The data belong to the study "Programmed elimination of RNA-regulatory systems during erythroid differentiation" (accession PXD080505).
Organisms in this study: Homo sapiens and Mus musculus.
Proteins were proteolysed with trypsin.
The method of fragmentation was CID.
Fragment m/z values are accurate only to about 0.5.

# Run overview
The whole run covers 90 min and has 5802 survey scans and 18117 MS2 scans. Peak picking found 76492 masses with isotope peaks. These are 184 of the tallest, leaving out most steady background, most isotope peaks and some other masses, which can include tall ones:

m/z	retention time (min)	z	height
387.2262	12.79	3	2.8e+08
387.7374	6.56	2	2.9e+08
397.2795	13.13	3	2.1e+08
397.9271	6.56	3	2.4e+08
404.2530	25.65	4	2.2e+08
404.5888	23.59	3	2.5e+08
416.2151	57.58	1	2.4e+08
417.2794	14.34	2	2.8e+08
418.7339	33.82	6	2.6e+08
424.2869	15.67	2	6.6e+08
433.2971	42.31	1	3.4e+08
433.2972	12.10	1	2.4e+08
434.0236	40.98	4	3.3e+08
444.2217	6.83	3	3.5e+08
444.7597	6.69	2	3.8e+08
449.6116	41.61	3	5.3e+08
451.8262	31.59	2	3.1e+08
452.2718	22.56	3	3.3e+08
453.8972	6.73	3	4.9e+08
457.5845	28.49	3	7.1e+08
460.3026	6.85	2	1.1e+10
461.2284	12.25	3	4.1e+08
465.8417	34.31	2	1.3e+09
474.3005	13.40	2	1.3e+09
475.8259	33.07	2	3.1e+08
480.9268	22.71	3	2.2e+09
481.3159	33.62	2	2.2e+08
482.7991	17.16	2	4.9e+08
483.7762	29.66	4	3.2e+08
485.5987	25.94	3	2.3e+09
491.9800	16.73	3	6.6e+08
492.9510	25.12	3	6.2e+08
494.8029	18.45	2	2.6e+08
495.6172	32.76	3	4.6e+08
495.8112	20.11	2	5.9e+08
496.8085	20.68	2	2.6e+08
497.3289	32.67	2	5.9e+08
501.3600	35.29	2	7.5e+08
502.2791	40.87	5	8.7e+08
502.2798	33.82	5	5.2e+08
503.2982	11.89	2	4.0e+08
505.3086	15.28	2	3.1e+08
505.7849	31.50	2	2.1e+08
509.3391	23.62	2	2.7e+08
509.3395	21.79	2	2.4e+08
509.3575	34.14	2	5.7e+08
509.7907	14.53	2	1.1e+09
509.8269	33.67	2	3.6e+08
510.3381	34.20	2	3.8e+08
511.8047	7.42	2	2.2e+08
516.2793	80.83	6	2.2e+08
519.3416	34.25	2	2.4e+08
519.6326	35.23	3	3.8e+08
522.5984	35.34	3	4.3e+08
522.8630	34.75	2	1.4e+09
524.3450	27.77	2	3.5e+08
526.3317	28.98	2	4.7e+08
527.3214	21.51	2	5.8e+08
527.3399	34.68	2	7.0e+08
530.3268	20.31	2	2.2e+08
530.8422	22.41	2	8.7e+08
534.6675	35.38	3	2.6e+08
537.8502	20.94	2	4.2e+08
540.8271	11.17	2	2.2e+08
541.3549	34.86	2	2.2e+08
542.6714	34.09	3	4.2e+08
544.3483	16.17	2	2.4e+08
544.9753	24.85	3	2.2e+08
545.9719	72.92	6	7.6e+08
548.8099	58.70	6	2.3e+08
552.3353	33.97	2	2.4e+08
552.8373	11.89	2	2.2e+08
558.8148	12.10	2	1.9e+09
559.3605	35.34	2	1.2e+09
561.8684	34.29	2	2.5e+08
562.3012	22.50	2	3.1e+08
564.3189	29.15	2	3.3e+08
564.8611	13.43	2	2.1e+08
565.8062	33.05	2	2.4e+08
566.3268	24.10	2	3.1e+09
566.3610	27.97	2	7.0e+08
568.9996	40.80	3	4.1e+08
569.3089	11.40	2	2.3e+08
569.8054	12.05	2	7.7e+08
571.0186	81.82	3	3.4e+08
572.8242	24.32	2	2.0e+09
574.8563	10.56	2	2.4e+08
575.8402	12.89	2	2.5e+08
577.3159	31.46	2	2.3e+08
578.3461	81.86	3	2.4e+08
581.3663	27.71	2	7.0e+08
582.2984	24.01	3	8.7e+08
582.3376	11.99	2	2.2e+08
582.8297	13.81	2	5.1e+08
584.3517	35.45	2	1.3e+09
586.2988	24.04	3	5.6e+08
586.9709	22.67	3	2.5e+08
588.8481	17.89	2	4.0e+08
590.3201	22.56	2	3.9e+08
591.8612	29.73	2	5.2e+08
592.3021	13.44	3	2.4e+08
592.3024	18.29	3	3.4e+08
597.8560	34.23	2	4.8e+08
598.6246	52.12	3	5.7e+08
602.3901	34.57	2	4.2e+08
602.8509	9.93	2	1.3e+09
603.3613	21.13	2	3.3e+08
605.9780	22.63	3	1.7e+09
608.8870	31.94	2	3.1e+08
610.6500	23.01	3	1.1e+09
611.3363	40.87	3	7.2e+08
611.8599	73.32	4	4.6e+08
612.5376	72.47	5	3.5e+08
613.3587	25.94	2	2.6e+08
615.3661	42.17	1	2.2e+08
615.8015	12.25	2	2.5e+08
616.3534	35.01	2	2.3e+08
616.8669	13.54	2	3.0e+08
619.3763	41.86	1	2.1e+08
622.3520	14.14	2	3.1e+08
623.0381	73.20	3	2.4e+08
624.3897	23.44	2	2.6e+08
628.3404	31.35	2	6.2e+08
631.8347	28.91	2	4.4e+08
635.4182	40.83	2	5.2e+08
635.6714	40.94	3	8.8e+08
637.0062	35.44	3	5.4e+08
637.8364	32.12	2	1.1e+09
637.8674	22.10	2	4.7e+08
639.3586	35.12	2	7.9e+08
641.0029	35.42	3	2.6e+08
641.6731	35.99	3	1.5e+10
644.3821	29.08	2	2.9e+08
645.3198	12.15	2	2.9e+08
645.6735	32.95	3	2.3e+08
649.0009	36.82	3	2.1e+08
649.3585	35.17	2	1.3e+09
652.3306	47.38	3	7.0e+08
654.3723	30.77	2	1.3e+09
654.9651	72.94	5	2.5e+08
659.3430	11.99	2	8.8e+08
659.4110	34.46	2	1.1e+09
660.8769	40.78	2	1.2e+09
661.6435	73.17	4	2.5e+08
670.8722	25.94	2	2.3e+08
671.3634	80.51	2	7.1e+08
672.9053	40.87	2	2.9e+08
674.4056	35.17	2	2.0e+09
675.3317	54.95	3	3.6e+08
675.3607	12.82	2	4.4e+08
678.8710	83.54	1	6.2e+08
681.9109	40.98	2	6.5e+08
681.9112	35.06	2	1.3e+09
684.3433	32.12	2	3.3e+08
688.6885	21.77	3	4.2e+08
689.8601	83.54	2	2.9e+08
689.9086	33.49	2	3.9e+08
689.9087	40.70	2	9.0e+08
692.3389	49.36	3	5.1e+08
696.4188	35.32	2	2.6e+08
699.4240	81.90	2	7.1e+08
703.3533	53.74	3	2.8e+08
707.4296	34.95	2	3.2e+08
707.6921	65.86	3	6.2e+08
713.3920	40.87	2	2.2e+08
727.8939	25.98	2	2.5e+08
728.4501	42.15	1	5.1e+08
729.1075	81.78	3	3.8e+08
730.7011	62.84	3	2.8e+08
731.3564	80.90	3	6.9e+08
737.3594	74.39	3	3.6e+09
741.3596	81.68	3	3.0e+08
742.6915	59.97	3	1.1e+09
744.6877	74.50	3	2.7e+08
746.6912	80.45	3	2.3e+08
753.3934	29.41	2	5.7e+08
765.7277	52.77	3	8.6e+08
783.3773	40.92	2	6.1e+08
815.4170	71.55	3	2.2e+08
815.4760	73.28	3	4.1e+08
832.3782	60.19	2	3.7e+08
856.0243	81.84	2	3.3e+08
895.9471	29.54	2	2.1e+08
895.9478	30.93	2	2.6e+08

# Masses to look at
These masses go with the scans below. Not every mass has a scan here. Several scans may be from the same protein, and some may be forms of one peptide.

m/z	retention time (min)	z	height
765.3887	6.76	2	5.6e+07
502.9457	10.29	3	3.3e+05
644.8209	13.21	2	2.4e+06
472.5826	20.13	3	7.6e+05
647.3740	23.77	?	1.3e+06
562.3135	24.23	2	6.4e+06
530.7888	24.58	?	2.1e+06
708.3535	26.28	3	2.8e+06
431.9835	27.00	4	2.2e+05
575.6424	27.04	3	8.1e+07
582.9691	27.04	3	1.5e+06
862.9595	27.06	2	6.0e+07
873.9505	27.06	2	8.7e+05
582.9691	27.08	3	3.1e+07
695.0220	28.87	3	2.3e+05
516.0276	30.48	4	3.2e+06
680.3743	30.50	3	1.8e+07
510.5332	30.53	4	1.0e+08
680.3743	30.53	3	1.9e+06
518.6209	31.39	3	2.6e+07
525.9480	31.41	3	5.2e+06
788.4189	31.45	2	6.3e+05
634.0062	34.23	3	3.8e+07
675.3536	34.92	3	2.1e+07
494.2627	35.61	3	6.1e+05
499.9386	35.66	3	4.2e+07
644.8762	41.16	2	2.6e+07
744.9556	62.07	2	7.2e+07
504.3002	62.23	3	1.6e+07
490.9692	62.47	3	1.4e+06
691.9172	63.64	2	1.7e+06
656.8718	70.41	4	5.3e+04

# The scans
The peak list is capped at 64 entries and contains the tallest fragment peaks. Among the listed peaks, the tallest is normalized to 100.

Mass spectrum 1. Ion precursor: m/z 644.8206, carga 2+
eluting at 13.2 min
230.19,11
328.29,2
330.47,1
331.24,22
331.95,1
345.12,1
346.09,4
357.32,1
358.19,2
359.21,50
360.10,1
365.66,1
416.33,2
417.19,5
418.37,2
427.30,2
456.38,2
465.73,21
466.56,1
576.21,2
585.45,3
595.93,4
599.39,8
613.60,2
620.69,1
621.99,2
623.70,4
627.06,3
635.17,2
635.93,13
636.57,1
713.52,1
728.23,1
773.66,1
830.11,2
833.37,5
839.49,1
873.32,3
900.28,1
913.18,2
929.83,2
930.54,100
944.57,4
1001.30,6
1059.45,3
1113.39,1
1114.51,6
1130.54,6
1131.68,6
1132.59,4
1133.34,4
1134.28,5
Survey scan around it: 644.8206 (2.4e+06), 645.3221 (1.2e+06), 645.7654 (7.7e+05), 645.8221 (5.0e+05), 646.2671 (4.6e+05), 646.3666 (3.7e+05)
Ranking:
1. [+229.1629]-EPPC[+57.0215]C[+57.0215]AGLR 99%
Source protein: a variant or close relative of Programmed cell death protein 2 (Pdcd2, P46718)
Identified fragments: 331.24: a1 | 359.21: b1 | 360.10: b1 iso1 | 416.33: y4 | 417.19: y7 2+ | 456.38: b2 | 465.73: y8 2+ | 576.21: y5 | 635.93: prec-H2O 2+ | 833.37: y7 | 873.32: b5 | 930.54: y8 | 944.57: b6 | 1001.30: b7 | 1114.51: b8

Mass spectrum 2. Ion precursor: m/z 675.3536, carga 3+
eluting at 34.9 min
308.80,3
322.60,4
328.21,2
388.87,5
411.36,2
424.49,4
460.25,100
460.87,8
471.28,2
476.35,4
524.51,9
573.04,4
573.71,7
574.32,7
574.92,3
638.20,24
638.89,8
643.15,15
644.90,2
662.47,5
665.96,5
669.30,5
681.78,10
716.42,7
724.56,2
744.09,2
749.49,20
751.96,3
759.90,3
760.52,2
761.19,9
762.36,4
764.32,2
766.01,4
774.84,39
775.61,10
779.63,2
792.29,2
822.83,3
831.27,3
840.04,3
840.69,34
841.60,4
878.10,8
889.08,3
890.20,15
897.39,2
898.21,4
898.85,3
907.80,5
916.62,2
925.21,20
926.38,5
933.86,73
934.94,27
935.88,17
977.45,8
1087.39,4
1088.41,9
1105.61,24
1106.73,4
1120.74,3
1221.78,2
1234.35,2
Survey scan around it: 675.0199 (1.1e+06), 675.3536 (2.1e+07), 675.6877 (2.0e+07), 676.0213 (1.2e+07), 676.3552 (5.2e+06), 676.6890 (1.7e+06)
Ranking:
1. [+229.1629]-GK[+229.1629]C[+57.0215]DQVESWMVAR 99%
Source protein: Spectrin alpha chain, erythrocytic 1 (Spta1, P08032)
Identified fragments: 328.21: y3-NH3 | 460.25: b4 2+ | 476.35: y4 | 524.51: b5 2+ | 638.20: b7 2+ | 662.47: y5 | 681.78: b8 2+ or y11-H2O 2+ | 749.49: y6 | 774.84: b9 2+ | 840.69: b10 2+ | 890.20: b11 2+ | 977.45: y8 | 1105.61: y9 | 1106.73: y9 iso1

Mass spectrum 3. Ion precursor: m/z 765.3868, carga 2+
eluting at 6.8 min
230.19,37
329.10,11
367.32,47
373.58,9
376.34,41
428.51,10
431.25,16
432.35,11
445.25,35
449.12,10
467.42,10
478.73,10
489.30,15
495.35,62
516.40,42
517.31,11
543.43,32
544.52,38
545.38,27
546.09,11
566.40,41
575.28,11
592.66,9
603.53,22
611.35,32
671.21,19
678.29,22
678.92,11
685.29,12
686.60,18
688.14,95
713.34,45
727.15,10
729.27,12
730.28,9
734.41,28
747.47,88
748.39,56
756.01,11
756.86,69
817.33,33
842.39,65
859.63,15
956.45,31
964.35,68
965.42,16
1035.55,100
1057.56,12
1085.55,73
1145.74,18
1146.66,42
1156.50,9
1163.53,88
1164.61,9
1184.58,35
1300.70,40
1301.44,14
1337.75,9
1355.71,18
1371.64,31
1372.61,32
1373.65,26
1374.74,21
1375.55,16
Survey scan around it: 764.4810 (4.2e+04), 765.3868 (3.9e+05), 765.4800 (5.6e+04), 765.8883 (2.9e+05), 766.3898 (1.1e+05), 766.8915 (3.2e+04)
Ranking:
1. [+229.1629]-HQAFENEVNGR 99%
Source protein: Spectrin alpha chain, erythrocytic 1 (Spta1, P08032)
Identified fragments: 329.10: y3-NH3 | 367.32: b1 | 445.25: y4 | 467.42: a2 | 478.73: b6 2+ | 495.35: b2 | 543.43: b7 2+ | 566.40: b3 | 671.21: y6-NH3 | 678.29: b10 2+ | 685.29: a4 | 688.14: y6 | 713.34: b4 | 756.86: prec-H2O 2+ | 817.33: y7 | 842.39: b5 | 956.45: b6 | 964.35: y8 | 965.42: y8 iso1 | 1035.55: y9 | 1057.56: a7 | 1085.55: b7 | 1163.53: y10 | 1164.61: y10 iso1 | 1184.58: b8 | 1355.71: b10

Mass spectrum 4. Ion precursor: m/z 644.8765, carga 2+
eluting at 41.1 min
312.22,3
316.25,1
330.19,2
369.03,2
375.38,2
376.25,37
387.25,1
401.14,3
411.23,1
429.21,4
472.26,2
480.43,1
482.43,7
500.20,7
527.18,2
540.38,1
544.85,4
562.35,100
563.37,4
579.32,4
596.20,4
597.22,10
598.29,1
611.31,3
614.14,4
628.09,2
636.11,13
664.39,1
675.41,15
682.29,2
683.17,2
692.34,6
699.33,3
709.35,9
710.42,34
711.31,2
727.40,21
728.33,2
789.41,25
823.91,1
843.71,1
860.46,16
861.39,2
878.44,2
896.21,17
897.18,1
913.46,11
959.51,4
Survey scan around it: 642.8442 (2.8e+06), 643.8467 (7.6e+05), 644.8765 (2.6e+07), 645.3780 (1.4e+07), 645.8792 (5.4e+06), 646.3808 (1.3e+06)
Ranking:
1. LSEVANLWK[+229.1629] 99%
Source protein: Spectrin alpha chain, erythrocytic 1 (Spta1, P08032)
Identified fragments: 312.22: b3-H2O | 330.19: b3 | 376.25: y1 | 411.23: b4-H2O | 429.21: b4 | 472.26: a5 | 500.20: b5 | 544.85: y7 2+ | 562.35: y2 | 563.37: y2 iso1 | 579.32: y8-H2O 2+ | 596.20: b6-H2O | 597.22: b6-NH3 | 598.29: b6-NH3 iso1 | 614.14: b6 | 636.11: prec-H2O 2+ | 675.41: y3 | 699.33: a7 | 709.35: b7-H2O | 710.42: b7-NH3 | 711.31: b7-NH3 iso1 | 727.40: b7 | 728.33: b7 iso1 | 789.41: y4 | 860.46: y5 | 861.39: y5 iso1 | 913.46: b8 | 959.51: y6

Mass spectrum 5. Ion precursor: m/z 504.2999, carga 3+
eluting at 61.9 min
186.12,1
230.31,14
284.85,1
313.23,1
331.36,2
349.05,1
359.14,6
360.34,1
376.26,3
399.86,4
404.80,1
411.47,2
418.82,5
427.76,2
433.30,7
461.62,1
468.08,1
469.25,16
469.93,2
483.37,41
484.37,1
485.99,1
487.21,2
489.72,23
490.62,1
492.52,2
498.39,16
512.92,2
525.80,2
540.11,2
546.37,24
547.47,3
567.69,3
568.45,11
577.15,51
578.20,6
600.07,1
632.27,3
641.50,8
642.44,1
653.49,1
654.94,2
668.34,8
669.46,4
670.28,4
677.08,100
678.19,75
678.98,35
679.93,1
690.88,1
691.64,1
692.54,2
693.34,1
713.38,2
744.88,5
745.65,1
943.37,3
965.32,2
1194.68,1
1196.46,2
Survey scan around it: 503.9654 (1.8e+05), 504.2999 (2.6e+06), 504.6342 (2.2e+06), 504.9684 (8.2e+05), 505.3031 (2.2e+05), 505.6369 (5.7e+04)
Ranking:
1. [+229.1629]-EQLLTELGK[+229.1629] and a sodium ion in place of a proton (+21.982 Da), position not fixed by the fragments 90%
Source protein: Spectrin alpha chain, erythrocytic 1 (Spta1, P08032)
Identified fragments: 359.14: b1 | 376.26: y1 | 399.86: y5 2+ | 433.30: y2 | 469.25: b2-H2O | 483.37: b6 2+ | 487.21: b2 | 498.39: prec-H2O 3+ | 546.37: y3 | 547.47: y3 iso1 | 568.45: b8 2+ | 577.15: y8 2+

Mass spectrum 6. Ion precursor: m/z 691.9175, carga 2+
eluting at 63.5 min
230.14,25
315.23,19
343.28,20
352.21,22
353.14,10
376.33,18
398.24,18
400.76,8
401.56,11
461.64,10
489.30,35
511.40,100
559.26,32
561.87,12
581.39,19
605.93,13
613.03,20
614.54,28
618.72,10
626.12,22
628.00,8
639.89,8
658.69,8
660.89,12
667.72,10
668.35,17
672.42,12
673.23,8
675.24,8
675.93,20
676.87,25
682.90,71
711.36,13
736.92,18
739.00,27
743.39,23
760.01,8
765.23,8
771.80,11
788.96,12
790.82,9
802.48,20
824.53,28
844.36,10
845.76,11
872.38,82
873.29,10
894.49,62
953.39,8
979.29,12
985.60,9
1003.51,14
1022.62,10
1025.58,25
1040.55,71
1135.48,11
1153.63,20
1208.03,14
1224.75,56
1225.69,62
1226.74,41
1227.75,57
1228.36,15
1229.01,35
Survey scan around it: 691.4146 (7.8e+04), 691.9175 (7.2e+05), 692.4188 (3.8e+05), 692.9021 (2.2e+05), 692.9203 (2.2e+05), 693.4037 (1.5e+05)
Ranking:
1. [+229.1629]-LSEIAELK[+229.1629] with a sodium ion in place of a proton (+21.982 Da) (unlocalised) 90%
Source protein: Spectrin alpha chain, erythrocytic 1 (Spta1, P08032)
Identified fragments: 315.23: a1 | 343.28: b1 | 376.33: y1 | 489.30: y2 | 559.26: b3 | 672.42: b4 | 682.90: prec-H2O 2+ | 711.36: y4 | 743.39: b5 | 824.53: y5 | 894.49: b6 | 953.39: y6 | 1040.55: y7

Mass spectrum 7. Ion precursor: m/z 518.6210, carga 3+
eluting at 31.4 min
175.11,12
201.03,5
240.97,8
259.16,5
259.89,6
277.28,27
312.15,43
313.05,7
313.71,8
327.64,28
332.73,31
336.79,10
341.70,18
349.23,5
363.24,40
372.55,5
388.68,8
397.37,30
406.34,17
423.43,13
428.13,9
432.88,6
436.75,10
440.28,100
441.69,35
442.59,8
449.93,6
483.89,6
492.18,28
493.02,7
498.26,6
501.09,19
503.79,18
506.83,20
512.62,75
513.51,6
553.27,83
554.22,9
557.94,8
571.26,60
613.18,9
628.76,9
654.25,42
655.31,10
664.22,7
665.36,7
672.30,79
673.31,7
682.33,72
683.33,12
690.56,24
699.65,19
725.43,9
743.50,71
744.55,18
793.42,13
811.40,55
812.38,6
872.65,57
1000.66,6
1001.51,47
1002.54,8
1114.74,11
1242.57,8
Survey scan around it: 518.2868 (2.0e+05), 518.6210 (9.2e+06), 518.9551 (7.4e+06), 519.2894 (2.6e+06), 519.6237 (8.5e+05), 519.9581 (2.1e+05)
Ranking:
1. [+229.1629]-VLETAEEIQHR 99%
Source protein: Spectrin alpha chain, erythrocytic 1 (Spta1, P08032)
Identified fragments: 175.11: y1 | 277.28: y4 2+ | 312.15: y2 | 336.79: b4 2+ | 341.70: y5 2+ | 363.24: b5-H2O 2+ | 397.37: y6-H2O 2+ | 406.34: y6 2+ | 432.88: y7-H2O 2+ | 436.75: b6 2+ | 440.28: y3 | 441.69: y7 2+ | 492.18: y8 2+ or b7-H2O 2+ | 501.09: b7 2+ | 512.62: prec-H2O 3+ | 553.27: y4 | 554.22: y4 iso1 | 557.94: b8 2+ | 571.26: b3 | 613.18: y10 2+ or b9-H2O 2+ | 672.30: b4 | 673.31: b4 iso1 | 682.33: y5 | 683.33: y5 iso1 | 690.56: b10 2+ | 725.43: b5-H2O | 743.50: b5 | 744.55: b5 iso1 | 793.42: y6-H2O | 811.40: y6 | 812.38: y6 iso1 | 1001.51: b7 | 1002.54: b7 iso1 | 1114.74: b8 | 1242.57: b9

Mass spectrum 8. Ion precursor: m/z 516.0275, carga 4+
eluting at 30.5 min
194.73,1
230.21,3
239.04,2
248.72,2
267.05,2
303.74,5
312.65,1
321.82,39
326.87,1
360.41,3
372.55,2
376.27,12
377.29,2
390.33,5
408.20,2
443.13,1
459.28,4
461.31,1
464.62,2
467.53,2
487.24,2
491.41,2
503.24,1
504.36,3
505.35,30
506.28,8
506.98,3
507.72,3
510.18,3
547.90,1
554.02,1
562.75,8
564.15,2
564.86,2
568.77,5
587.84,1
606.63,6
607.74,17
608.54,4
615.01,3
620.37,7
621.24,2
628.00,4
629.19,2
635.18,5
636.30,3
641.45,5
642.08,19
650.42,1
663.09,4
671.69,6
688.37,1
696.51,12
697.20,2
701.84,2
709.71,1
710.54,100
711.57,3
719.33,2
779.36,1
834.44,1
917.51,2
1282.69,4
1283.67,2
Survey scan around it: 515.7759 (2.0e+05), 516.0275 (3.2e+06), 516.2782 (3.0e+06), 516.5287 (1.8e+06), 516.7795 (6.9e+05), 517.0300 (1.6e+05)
Ranking: unidentified

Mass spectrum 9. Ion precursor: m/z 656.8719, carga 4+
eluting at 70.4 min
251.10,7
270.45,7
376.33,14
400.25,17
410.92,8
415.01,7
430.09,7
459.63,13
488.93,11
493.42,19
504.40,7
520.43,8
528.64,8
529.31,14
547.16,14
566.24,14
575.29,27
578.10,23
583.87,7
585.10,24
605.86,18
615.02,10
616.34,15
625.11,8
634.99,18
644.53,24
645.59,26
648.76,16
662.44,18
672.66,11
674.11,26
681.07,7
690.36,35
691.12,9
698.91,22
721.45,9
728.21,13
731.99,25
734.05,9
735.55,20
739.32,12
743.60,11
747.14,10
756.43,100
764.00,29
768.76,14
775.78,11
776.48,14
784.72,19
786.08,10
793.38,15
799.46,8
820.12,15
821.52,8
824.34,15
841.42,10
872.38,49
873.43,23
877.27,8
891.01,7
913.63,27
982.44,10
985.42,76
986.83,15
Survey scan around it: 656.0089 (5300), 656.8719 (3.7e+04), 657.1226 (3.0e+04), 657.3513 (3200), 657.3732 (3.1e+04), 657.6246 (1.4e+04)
Ranking:
1. LSEIAELK[+229.1629]DQLVAGEHSQAK[+229.1629] 99%
Source protein: Spectrin alpha chain, erythrocytic 1 (Spta1, P08032)
Identified fragments: 376.33: y1 | 493.42: y7 2+ | 528.64: y8 2+ | 575.29: y3 | 615.02: b9 2+ | 634.99: y10 2+ | 662.44: y4 | 690.36: y11-NH3 2+ or y11-H2O 2+ | 698.91: y11 2+ | 735.55: b11 2+ | 756.43: b7 or y12 2+ | 799.46: y5 | 913.63: b15 2+ | 985.42: y7

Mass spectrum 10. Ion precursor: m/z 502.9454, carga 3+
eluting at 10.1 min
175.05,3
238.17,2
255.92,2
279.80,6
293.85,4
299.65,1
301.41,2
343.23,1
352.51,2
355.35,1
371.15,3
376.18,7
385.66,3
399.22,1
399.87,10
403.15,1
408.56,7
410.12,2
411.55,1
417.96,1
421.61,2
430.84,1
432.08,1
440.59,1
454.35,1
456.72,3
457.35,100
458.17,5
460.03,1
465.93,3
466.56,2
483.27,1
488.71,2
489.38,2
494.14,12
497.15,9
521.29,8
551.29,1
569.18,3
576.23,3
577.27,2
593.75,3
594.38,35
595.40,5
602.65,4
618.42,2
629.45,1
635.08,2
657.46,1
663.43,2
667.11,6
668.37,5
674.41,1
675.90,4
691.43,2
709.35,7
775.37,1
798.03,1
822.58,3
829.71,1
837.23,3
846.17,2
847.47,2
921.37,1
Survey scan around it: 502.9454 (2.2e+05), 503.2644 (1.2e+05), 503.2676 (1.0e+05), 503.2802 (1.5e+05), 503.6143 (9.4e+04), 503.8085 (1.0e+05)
Ranking:
1. [+229.1629]-RAEVLN[+0.9840]QYQR 95%
Source protein: Spectrin alpha chain, erythrocytic 1 (Spta1, P08032)
Identified fragments: 175.05: y1 | 293.85: b3 2+ | 399.87: b5 2+ | 457.35: b2 or b6 2+ | 497.15: prec-H2O 3+ | 521.29: b7 2+ | 576.23: y4-H2O | 577.27: y4-H2O iso1 | 594.38: y4 | 595.40: y4 iso1 | 667.11: b9 2+ | 668.37: b4-NH3 | 709.35: y5 | 822.58: y6

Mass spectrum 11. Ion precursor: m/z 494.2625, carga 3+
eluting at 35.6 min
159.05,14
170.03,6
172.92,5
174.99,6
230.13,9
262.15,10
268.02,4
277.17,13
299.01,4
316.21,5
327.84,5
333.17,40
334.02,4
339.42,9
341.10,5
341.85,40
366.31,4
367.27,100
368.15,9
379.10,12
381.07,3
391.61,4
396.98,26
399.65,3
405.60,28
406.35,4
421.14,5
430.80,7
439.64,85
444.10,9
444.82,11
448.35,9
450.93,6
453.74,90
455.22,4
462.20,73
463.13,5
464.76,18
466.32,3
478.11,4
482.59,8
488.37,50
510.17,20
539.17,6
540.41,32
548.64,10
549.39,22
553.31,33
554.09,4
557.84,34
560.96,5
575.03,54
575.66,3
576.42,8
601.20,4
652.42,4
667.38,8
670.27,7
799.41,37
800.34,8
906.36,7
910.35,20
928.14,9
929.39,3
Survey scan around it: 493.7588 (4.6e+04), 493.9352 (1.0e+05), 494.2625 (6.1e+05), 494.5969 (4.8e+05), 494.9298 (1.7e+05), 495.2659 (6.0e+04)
Ranking:
1. [+229.1629]-HWEQ[-17.0265]LLEASR 75%
Source protein: Spectrin alpha chain, erythrocytic 1 (Spta1, P08032), if the peptide is right
Identified fragments: 159.05: Imm-W | 262.15: y2 | 277.17: b2 2+ | 316.21: y3-NH3 | 333.17: y3 | 341.85: b3 2+ | 367.27: b1 | 368.15: b1 iso1 | 444.10: y4-H2O | 444.82: b5-H2O 2+ | 453.74: b5 2+ | 462.20: y4 | 463.13: y4 iso1 | 464.76: y8 2+ | 488.37: prec-H2O 3+ | 510.17: b6 2+ | 553.31: b2 | 557.84: y9 2+ | 575.03: b7 2+ | 799.41: y7 | 800.34: y7 iso1 | 906.36: b5

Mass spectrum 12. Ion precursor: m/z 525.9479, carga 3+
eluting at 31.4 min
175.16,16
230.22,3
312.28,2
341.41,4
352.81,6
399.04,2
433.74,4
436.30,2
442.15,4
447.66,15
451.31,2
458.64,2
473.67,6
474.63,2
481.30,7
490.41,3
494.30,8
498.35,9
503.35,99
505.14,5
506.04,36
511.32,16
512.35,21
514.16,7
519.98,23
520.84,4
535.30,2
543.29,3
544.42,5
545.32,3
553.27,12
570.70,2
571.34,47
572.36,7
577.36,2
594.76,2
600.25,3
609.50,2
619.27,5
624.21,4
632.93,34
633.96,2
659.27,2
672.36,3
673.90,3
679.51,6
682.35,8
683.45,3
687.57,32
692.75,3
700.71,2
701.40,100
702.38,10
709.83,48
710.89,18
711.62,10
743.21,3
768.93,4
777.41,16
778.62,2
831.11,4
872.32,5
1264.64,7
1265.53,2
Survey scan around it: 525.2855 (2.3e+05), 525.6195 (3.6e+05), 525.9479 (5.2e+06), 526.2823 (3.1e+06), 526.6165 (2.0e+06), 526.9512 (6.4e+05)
Relative to scan 7, the neutral mass is about 21.98 Da heavier. Shared peaks include that scan's b3, b4, y1, y2, y4 and y5. Moved by the same mass, divided by the ion's charge: scan 7's b6 2+ to 447.66, b7 2+ to 512.35, b9 to 1264.64, b10 2+ to 701.40.
Ranking:
1. [+229.1629]-VLETAEEIQHR, carrying a sodium ion in place of a proton (+21.982 Da) at an undetermined site 90%
Source protein: Spectrin alpha chain, erythrocytic 1 (Spta1, P08032)
Identified fragments: 175.16: y1 | 312.28: y2 | 447.66: b6 2+ | 494.30: y8-H2O 2+ | 503.35: y8 2+ | 512.35: b7 2+ | 519.98: prec-H2O 3+ | 535.30: y4-H2O | 543.29: a3 | 553.27: y4 | 571.34: b3 | 572.36: b3 iso1 | 632.93: b9 2+ | 672.36: b4 | 682.35: y5 | 683.45: y5 iso1 | 701.40: b10 2+ | 1264.64: b9 | 1265.53: b9 iso1

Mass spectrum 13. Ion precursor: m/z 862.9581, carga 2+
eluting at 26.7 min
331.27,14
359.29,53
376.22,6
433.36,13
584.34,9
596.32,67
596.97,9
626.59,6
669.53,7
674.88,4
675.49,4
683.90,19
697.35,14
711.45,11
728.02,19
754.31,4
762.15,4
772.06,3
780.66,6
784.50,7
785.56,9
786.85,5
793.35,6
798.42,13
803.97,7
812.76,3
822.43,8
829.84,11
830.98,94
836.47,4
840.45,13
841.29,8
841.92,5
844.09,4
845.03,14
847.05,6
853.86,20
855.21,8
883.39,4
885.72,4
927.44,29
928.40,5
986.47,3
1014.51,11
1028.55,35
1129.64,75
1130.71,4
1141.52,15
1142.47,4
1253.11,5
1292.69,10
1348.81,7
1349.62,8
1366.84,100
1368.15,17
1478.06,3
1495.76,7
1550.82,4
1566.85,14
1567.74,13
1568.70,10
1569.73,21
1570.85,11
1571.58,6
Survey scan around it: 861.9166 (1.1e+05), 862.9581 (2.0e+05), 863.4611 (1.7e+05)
Ranking:
1. [+229.1629]-EPQLTSEDYGK[+229.1629] 99%
Source protein: Spectrin alpha chain, erythrocytic 1 (Spta1, P08032)
Identified fragments: 331.27: a1 | 359.29: b1 | 376.22: y1 | 433.36: y2 | 584.34: b3 | 596.32: y3 | 669.53: a4 | 683.90: y10 2+ | 697.35: b4 | 711.45: y4 | 780.66: b5-H2O | 798.42: b5 | 822.43: y5-H2O | 840.45: y5 | 841.29: y5 iso1 | 853.86: prec-H2O 2+ | 885.72: b6 | 927.44: y6 | 928.40: y6 iso1 | 986.47: a7 | 1014.51: b7 | 1028.55: y7 | 1129.64: b8 | 1130.71: b8 iso1 | 1141.52: y8 | 1142.47: y8 iso1 | 1292.69: b9 | 1348.81: y10-H2O | 1366.84: y10

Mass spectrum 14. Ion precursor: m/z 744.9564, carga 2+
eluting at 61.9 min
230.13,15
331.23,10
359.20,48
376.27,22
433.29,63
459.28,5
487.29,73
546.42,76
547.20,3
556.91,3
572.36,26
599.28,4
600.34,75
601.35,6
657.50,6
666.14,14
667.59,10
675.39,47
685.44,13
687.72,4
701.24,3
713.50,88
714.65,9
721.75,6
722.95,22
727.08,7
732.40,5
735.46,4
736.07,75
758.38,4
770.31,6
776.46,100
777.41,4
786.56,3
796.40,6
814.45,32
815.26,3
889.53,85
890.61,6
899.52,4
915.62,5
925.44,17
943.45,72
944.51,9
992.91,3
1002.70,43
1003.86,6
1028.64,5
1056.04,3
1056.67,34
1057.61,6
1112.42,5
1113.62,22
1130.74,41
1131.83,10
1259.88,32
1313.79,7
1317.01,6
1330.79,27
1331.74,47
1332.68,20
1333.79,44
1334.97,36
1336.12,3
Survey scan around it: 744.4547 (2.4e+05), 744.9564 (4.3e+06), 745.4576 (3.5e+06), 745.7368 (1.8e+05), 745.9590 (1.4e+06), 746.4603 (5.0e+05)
Compared with scan 5, the neutral mass is about 21.98 Da lighter. The peaks in common include scan 5's b1, b2, y1, y2 and y3.
Ranking:
1. [+229.1629]-EQLLTELGK[+229.1629] 99%
Source protein: Spectrin alpha chain, erythrocytic 1 (Spta1, P08032)
Identified fragments: 331.23: a1 | 359.20: b1 | 376.27: y1 | 433.29: y2 | 459.28: a2 | 487.29: b2 | 546.42: y3 | 556.91: y8-H2O 2+ | 572.36: a3 | 600.34: b3 | 601.35: b3 iso1 | 657.50: y4-H2O | 675.39: y4 | 685.44: a4 | 713.50: b4 | 714.65: b4 iso1 | 736.07: prec-H2O 2+ | 758.38: y5-H2O | 776.46: y5 | 777.41: y5 iso1 | 786.56: a5 | 796.40: b5-H2O | 814.45: b5 | 815.26: b5 iso1 | 889.53: y6 | 890.61: y6 iso1 | 915.62: a6 | 925.44: b6-H2O | 943.45: b6 | 944.51: b6 iso1 | 1002.70: y7 | 1003.86: y7 iso1 | 1028.64: a7 | 1056.67: b7 | 1057.61: b7 iso1 | 1113.62: b8 | 1130.74: y8 | 1131.83: y8 iso1

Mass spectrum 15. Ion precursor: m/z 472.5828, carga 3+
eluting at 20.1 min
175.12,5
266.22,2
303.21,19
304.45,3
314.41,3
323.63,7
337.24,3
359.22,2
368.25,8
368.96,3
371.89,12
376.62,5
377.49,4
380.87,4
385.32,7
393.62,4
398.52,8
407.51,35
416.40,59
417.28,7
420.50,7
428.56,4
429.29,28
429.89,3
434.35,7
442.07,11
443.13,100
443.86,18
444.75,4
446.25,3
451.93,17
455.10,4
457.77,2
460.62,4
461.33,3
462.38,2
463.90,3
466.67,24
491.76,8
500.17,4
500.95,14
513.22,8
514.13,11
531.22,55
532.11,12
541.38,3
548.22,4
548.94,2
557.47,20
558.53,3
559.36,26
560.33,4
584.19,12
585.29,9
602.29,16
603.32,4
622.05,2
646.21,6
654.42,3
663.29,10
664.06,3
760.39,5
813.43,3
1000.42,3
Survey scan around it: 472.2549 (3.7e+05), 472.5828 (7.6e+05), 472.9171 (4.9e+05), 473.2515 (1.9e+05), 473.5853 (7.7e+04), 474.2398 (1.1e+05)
Ranking:
1. [+229.1629]-ESLSN[-17.0265]AADLQR 70%
Source protein: Spectrin alpha chain, erythrocytic 1 (Spta1, P08032), if the peptide is right
Identified fragments: 175.12: y1 | 303.21: y2 | 337.24: y6 2+ | 359.22: b1 | 407.51: b6 2+ | 416.40: y3 | 417.28: y3 iso1 | 429.29: y8 2+ | 443.13: b7 2+ | 446.25: b2 | 466.67: prec-H2O 3+ | 491.76: b8-H2O 2+ | 500.95: b8 2+ | 514.13: y4-NH3 | 531.22: y4 | 532.11: y4 iso1 | 541.38: b3-H2O | 557.47: b9 2+ | 559.36: b3 | 560.33: b3 iso1 | 602.29: y5 | 603.32: y5 iso1 | 1000.42: b8

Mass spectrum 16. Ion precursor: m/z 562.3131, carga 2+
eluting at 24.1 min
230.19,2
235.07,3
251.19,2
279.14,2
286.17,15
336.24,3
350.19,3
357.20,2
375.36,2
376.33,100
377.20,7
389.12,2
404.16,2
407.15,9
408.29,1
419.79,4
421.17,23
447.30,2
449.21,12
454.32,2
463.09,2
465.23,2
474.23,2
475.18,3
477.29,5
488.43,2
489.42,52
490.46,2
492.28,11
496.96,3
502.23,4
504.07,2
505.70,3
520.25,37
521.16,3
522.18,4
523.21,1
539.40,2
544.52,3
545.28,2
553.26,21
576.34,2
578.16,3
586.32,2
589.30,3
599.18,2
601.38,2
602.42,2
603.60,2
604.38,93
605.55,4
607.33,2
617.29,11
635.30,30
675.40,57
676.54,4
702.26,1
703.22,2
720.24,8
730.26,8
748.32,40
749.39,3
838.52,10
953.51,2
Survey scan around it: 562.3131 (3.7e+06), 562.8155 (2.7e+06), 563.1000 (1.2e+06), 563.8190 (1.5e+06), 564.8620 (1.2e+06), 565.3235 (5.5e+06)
Ranking:
1. LGDYADLK[+229.1629] 99%
Source protein: Spectrin alpha chain, erythrocytic 1 (Spta1, P08032)
Identified fragments: 286.17: b3 | 376.33: y1 | 377.20: y1 iso1 | 419.79: y5 2+ | 421.17: a4 | 449.21: b4 | 477.29: y6 2+ | 489.42: y2 | 490.46: y2 iso1 | 492.28: a5 | 502.23: b5-H2O | 520.25: b5 | 521.16: b5 iso1 | 553.26: prec-H2O 2+ | 604.38: y3 | 605.55: y3 iso1 | 617.29: b6-H2O | 635.30: b6 | 675.40: y4 | 676.54: y4 iso1 | 730.26: b7-H2O | 748.32: b7 | 749.39: b7 iso1 | 838.52: y5

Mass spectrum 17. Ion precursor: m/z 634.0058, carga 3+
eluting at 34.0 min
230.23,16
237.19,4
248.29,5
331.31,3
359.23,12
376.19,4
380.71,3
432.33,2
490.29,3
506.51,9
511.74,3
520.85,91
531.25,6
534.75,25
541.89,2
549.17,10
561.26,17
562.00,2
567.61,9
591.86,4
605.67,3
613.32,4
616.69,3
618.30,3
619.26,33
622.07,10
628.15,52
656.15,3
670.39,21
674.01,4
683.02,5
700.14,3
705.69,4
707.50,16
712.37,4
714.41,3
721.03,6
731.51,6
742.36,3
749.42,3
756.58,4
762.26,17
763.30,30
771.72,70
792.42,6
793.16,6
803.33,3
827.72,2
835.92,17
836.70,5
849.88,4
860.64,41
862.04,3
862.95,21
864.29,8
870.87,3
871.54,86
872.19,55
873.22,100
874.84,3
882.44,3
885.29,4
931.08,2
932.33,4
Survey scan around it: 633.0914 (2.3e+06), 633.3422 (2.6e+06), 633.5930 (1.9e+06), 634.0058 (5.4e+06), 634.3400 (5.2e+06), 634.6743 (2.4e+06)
Ranking: not identified

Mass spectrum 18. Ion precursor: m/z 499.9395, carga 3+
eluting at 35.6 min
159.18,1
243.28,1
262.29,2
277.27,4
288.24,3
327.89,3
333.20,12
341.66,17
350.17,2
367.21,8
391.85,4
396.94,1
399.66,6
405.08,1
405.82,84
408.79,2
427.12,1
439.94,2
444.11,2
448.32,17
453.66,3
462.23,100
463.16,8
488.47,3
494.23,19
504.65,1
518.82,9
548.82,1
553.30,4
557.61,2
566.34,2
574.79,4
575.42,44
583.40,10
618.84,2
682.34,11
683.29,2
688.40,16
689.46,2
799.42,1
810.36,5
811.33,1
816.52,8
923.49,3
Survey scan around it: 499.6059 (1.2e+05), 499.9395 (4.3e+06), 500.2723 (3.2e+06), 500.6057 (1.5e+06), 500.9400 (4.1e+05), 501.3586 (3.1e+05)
Ranking:
1. [+229.1629]-HWEQLLEASR 99%
Source protein: Spectrin alpha chain, erythrocytic 1 (Spta1, P08032)
Identified fragments: 262.29: y2 | 277.27: b2 2+ | 288.24: y5 2+ | 333.20: y3 | 341.66: b3 2+ | 367.21: b1 | 405.82: b4 2+ | 462.23: y4 | 463.16: y4 iso1 | 494.23: prec-H2O 3+ | 518.82: b6 2+ | 553.30: b2 | 566.34: y9 2+ | 575.42: y5 | 583.40: b7 2+ | 618.84: b8 2+ | 682.34: b3 | 683.29: b3 iso1 | 688.40: y6 | 689.46: y6 iso1 | 810.36: b4 | 811.33: b4 iso1 | 816.52: y7 | 923.49: b5

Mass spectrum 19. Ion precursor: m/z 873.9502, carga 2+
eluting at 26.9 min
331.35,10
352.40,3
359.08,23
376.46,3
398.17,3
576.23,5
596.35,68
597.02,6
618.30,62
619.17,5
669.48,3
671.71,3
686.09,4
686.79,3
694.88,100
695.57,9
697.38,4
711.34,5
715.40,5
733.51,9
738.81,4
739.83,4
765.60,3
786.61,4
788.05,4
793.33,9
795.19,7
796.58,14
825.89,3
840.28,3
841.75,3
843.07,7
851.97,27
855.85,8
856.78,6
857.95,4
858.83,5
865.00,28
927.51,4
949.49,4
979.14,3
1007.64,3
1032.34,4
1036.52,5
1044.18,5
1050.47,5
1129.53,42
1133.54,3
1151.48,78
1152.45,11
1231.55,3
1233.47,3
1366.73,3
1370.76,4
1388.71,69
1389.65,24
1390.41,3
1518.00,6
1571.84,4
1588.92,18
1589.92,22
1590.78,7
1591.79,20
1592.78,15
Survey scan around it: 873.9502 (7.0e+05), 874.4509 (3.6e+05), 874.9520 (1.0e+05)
Relative to scan 13, the neutral mass is about 21.98 Da heavier. Shared peaks include that scan's b1, b4, y3 and y4. Shifted by that mass: that scan's b7 to 1036.52, b8 to 1151.48, y6 to 949.49, y7 to 1050.47, y10 to 1388.71.
Ranking:
1. [+229.1629]-EPQLTSEDYGK[+229.1629], carrying a sodium ion in place of a proton (+21.982 Da) at an undetermined site 90%
Source protein: Spectrin alpha chain, erythrocytic 1 (Spta1, P08032)
Identified fragments: 331.35: a1 | 359.08: b1 | 596.35: y3 | 669.48: a4 | 694.88: y10 2+ | 697.38: b4 | 711.34: y4 | 865.00: prec-H2O 2+ | 949.49: y6 | 1032.34: y7-H2O | 1036.52: b7 | 1050.47: y7 | 1133.54: b8-H2O | 1151.48: b8 | 1152.45: b8 iso1 | 1370.76: y10-H2O | 1388.71: y10 | 1389.65: y10 iso1

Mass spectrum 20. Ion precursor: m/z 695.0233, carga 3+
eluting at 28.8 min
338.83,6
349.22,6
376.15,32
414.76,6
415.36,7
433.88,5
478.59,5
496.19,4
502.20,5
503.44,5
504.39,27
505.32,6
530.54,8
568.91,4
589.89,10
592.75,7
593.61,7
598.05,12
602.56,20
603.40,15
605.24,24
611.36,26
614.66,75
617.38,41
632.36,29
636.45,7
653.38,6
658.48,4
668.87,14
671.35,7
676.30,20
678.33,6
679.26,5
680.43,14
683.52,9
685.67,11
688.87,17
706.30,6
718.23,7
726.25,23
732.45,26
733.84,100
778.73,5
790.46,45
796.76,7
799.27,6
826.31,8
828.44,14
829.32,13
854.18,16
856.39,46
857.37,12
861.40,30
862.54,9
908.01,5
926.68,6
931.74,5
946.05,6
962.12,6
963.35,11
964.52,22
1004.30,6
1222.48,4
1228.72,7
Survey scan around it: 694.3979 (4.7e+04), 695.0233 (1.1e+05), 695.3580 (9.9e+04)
Ranking:
1. [+229.1629]-LC[+57.0215]ESHPDAT[-18.0106]EDLQK[+229.1629] 50%
2. [+229.1629]-LC[+57.0215]ESHPD[-18.0106]ATEDLQK[+229.1629] 35%
These differ only in where the modification sits.
Source protein: Spectrin alpha chain, erythrocytic 1 (Spta1, P08032)
Identified fragments under the best match: 376.15: y1 | 504.39: y2 | 505.32: y2 iso1 | 614.66: y9 2+ | 617.38: y3 | 632.36: b3 | 676.30: b10 2+ | 726.25: y11 2+ | 732.45: y4 | 733.84: b11 2+ | 790.46: b12 2+ | 828.44: a5 | 854.18: b13 2+ | 856.39: b5 | 857.37: b5 iso1 | 861.40: y5 | 862.54: y5 iso1 | 1222.48: b9

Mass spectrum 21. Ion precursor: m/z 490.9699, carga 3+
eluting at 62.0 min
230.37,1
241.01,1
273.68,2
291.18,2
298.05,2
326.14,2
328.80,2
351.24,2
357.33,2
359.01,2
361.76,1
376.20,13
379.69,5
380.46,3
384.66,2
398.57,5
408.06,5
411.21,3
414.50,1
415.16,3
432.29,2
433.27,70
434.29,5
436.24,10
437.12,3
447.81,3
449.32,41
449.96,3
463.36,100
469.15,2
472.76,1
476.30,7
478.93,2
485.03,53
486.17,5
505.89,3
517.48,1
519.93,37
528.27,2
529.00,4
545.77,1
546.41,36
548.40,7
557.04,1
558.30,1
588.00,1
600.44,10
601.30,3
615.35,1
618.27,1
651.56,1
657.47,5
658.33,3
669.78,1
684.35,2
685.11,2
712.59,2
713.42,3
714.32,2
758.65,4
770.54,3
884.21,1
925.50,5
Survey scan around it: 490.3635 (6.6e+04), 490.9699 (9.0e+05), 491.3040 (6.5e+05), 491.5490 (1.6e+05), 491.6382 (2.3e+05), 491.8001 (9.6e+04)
Against scan 14, this peptide measures about 18.01 Da lighter. Recurring here: that scan's b3, b4, y1, y2 and y3. Moved by the same mass: scan 14's b6 to 925.50.
Ranking:
1. [+229.1629]-EQLLT[-18.0106]ELGK[+229.1629] 70%
2. [+229.1629]-EQLLTE[-18.0106]LGK[+229.1629] 20%
These differ only in where the modification sits.
Source protein: Spectrin alpha chain, erythrocytic 1 (Spta1, P08032)
Identified fragments under the best match: 273.68: y3 2+ | 376.20: y1 | 379.69: y5 2+ | 433.27: y2 | 434.29: y2 iso1 | 436.24: y6 2+ | 463.36: b6 2+ | 485.03: prec-H2O 3+ | 519.93: b7 2+ | 546.41: y3 | 600.44: b3 | 601.30: b3 iso1 | 713.42: b4 | 714.32: b4 iso1 | 925.50: b6

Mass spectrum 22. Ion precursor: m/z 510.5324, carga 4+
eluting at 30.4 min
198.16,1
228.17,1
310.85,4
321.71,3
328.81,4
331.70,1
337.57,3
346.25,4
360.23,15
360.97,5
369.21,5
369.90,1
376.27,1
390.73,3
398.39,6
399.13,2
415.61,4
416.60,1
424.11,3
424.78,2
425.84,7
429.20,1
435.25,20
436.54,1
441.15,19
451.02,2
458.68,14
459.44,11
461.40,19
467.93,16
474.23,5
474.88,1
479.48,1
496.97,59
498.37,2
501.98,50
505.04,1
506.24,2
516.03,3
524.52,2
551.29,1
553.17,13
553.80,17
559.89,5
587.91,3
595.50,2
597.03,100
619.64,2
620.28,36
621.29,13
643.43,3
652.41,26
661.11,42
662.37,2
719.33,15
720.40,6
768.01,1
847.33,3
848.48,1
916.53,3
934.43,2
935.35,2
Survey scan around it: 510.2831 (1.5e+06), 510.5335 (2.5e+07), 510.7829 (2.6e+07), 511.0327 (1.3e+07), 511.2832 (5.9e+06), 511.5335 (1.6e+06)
Ranking:
1. [+229.1629]-FENVQSLAAAHHEK[+229.1629] 99%
Source protein: Spectrin alpha chain, erythrocytic 1 (Spta1, P08032)
Identified fragments: 321.71: y3 2+ | 360.23: b4 2+ | 398.39: y9 3+ | 425.84: y5 2+ | 435.25: y10-H2O 3+ or y10-NH3 3+ | 441.15: y10 3+ | 461.40: y6 2+ | 467.93: b6 2+ or y11-H2O 3+ | 496.97: y7 2+ | 553.80: y8 2+ | 559.89: b8 2+ | 587.91: y9-H2O 2+ | 597.03: y9 2+ | 620.28: b3 | 621.29: b3 iso1 | 661.11: y10 2+ | 719.33: b4 | 720.40: b4 iso1 | 847.33: b5 | 848.48: b5 iso1 | 916.53: b6-H2O | 934.43: b6 | 935.35: b6 iso1

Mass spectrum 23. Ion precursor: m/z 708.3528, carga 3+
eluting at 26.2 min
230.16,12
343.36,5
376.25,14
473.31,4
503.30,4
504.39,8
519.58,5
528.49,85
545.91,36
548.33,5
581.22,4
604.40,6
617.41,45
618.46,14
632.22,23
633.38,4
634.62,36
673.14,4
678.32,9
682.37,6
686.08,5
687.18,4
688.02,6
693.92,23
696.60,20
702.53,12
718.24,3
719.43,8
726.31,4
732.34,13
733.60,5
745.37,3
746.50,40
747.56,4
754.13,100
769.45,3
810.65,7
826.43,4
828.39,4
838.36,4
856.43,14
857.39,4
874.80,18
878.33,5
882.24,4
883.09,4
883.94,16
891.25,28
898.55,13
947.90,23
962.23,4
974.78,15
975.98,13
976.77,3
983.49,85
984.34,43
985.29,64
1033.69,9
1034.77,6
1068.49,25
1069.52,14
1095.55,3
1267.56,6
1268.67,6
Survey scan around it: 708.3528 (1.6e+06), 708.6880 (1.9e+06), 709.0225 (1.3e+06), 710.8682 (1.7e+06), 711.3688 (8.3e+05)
Ranking: not identified

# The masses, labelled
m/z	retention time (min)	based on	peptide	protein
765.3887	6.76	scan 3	[+229.1629]-HQAFENEVNGR	Spta1
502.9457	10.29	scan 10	[+229.1629]-RAEVLN[+0.9840]QYQR	Spta1
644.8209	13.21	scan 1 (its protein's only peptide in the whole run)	[+229.1629]-EPPC[+57.0215]C[+57.0215]AGLR	a variant or close relative of Pdcd2 (rests on one peptide)
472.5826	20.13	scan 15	[+229.1629]-ESLSN[-17.0265]AADLQR (uncertain)	Spta1, if the peptide is right
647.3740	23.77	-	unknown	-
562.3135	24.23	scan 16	LGDYADLK[+229.1629]	Spta1
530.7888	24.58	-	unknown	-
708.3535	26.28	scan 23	unknown	-
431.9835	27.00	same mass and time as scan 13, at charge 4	[+229.1629]-EPQLTSEDYGK[+229.1629]	Spta1
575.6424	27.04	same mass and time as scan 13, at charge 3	[+229.1629]-EPQLTSEDYGK[+229.1629]	Spta1
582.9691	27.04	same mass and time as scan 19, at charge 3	[+229.1629]-EPQLTSEDYGK[+229.1629] + a sodium ion in place of a proton (+21.982 Da) (site open)	Spta1
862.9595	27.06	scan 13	[+229.1629]-EPQLTSEDYGK[+229.1629]	Spta1
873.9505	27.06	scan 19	[+229.1629]-EPQLTSEDYGK[+229.1629] with a sodium ion in place of a proton (+21.982 Da) (unlocalised)	Spta1
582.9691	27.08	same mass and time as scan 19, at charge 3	[+229.1629]-EPQLTSEDYGK[+229.1629] with a sodium ion in place of a proton (+21.982 Da) (unlocalised)	Spta1
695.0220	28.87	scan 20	[+229.1629]-LC[+57.0215]ESHPDAT[-18.0106]EDLQK[+229.1629] (site uncertain)	Spta1
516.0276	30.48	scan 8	unknown	-
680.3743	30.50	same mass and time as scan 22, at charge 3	[+229.1629]-FENVQSLAAAHHEK[+229.1629]	Spta1
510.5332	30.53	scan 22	[+229.1629]-FENVQSLAAAHHEK[+229.1629]	Spta1
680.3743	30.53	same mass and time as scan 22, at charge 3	[+229.1629]-FENVQSLAAAHHEK[+229.1629]	Spta1
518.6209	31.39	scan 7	[+229.1629]-VLETAEEIQHR	Spta1
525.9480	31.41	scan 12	[+229.1629]-VLETAEEIQHR with a sodium ion in place of a proton (+21.982 Da); the site is not settled	Spta1
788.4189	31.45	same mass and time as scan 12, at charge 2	[+229.1629]-VLETAEEIQHR, carrying a sodium ion in place of a proton (+21.982 Da) at an undetermined site	Spta1
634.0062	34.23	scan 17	unknown	-
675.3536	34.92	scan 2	[+229.1629]-GK[+229.1629]C[+57.0215]DQVESWMVAR	Spta1
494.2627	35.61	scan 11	[+229.1629]-HWEQ[-17.0265]LLEASR (uncertain)	Spta1, if the peptide is right
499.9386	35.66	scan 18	[+229.1629]-HWEQLLEASR	Spta1
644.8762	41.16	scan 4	LSEVANLWK[+229.1629]	Spta1
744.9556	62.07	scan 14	[+229.1629]-EQLLTELGK[+229.1629]	Spta1
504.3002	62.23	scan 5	[+229.1629]-EQLLTELGK[+229.1629] with a sodium ion in place of a proton (+21.982 Da) (unlocalised)	Spta1
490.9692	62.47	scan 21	[+229.1629]-EQLLT[-18.0106]ELGK[+229.1629] (site uncertain)	Spta1
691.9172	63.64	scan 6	[+229.1629]-LSEIAELK[+229.1629] plus a sodium ion in place of a proton (+21.982 Da), site not determined	Spta1
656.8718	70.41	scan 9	LSEIAELK[+229.1629]DQLVAGEHSQAK[+229.1629]	Spta1

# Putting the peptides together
- Scans 2, 3, 4, 5, 6, 7, 9, 10, 12, 13, 14, 16, 18, 19, 20, 21 and 22: 13 peptides of Spectrin alpha chain, erythrocytic 1 (Spta1, P08032). These scans cover residues 16-36, 282-292, 660-668, 1247-1260, 1400-1412, 1485-1501, 1539-1549, 1693-1706, 1981-2000 and 2012-2021 of its 2415 residues. Scans 11 and 15 may belong here too.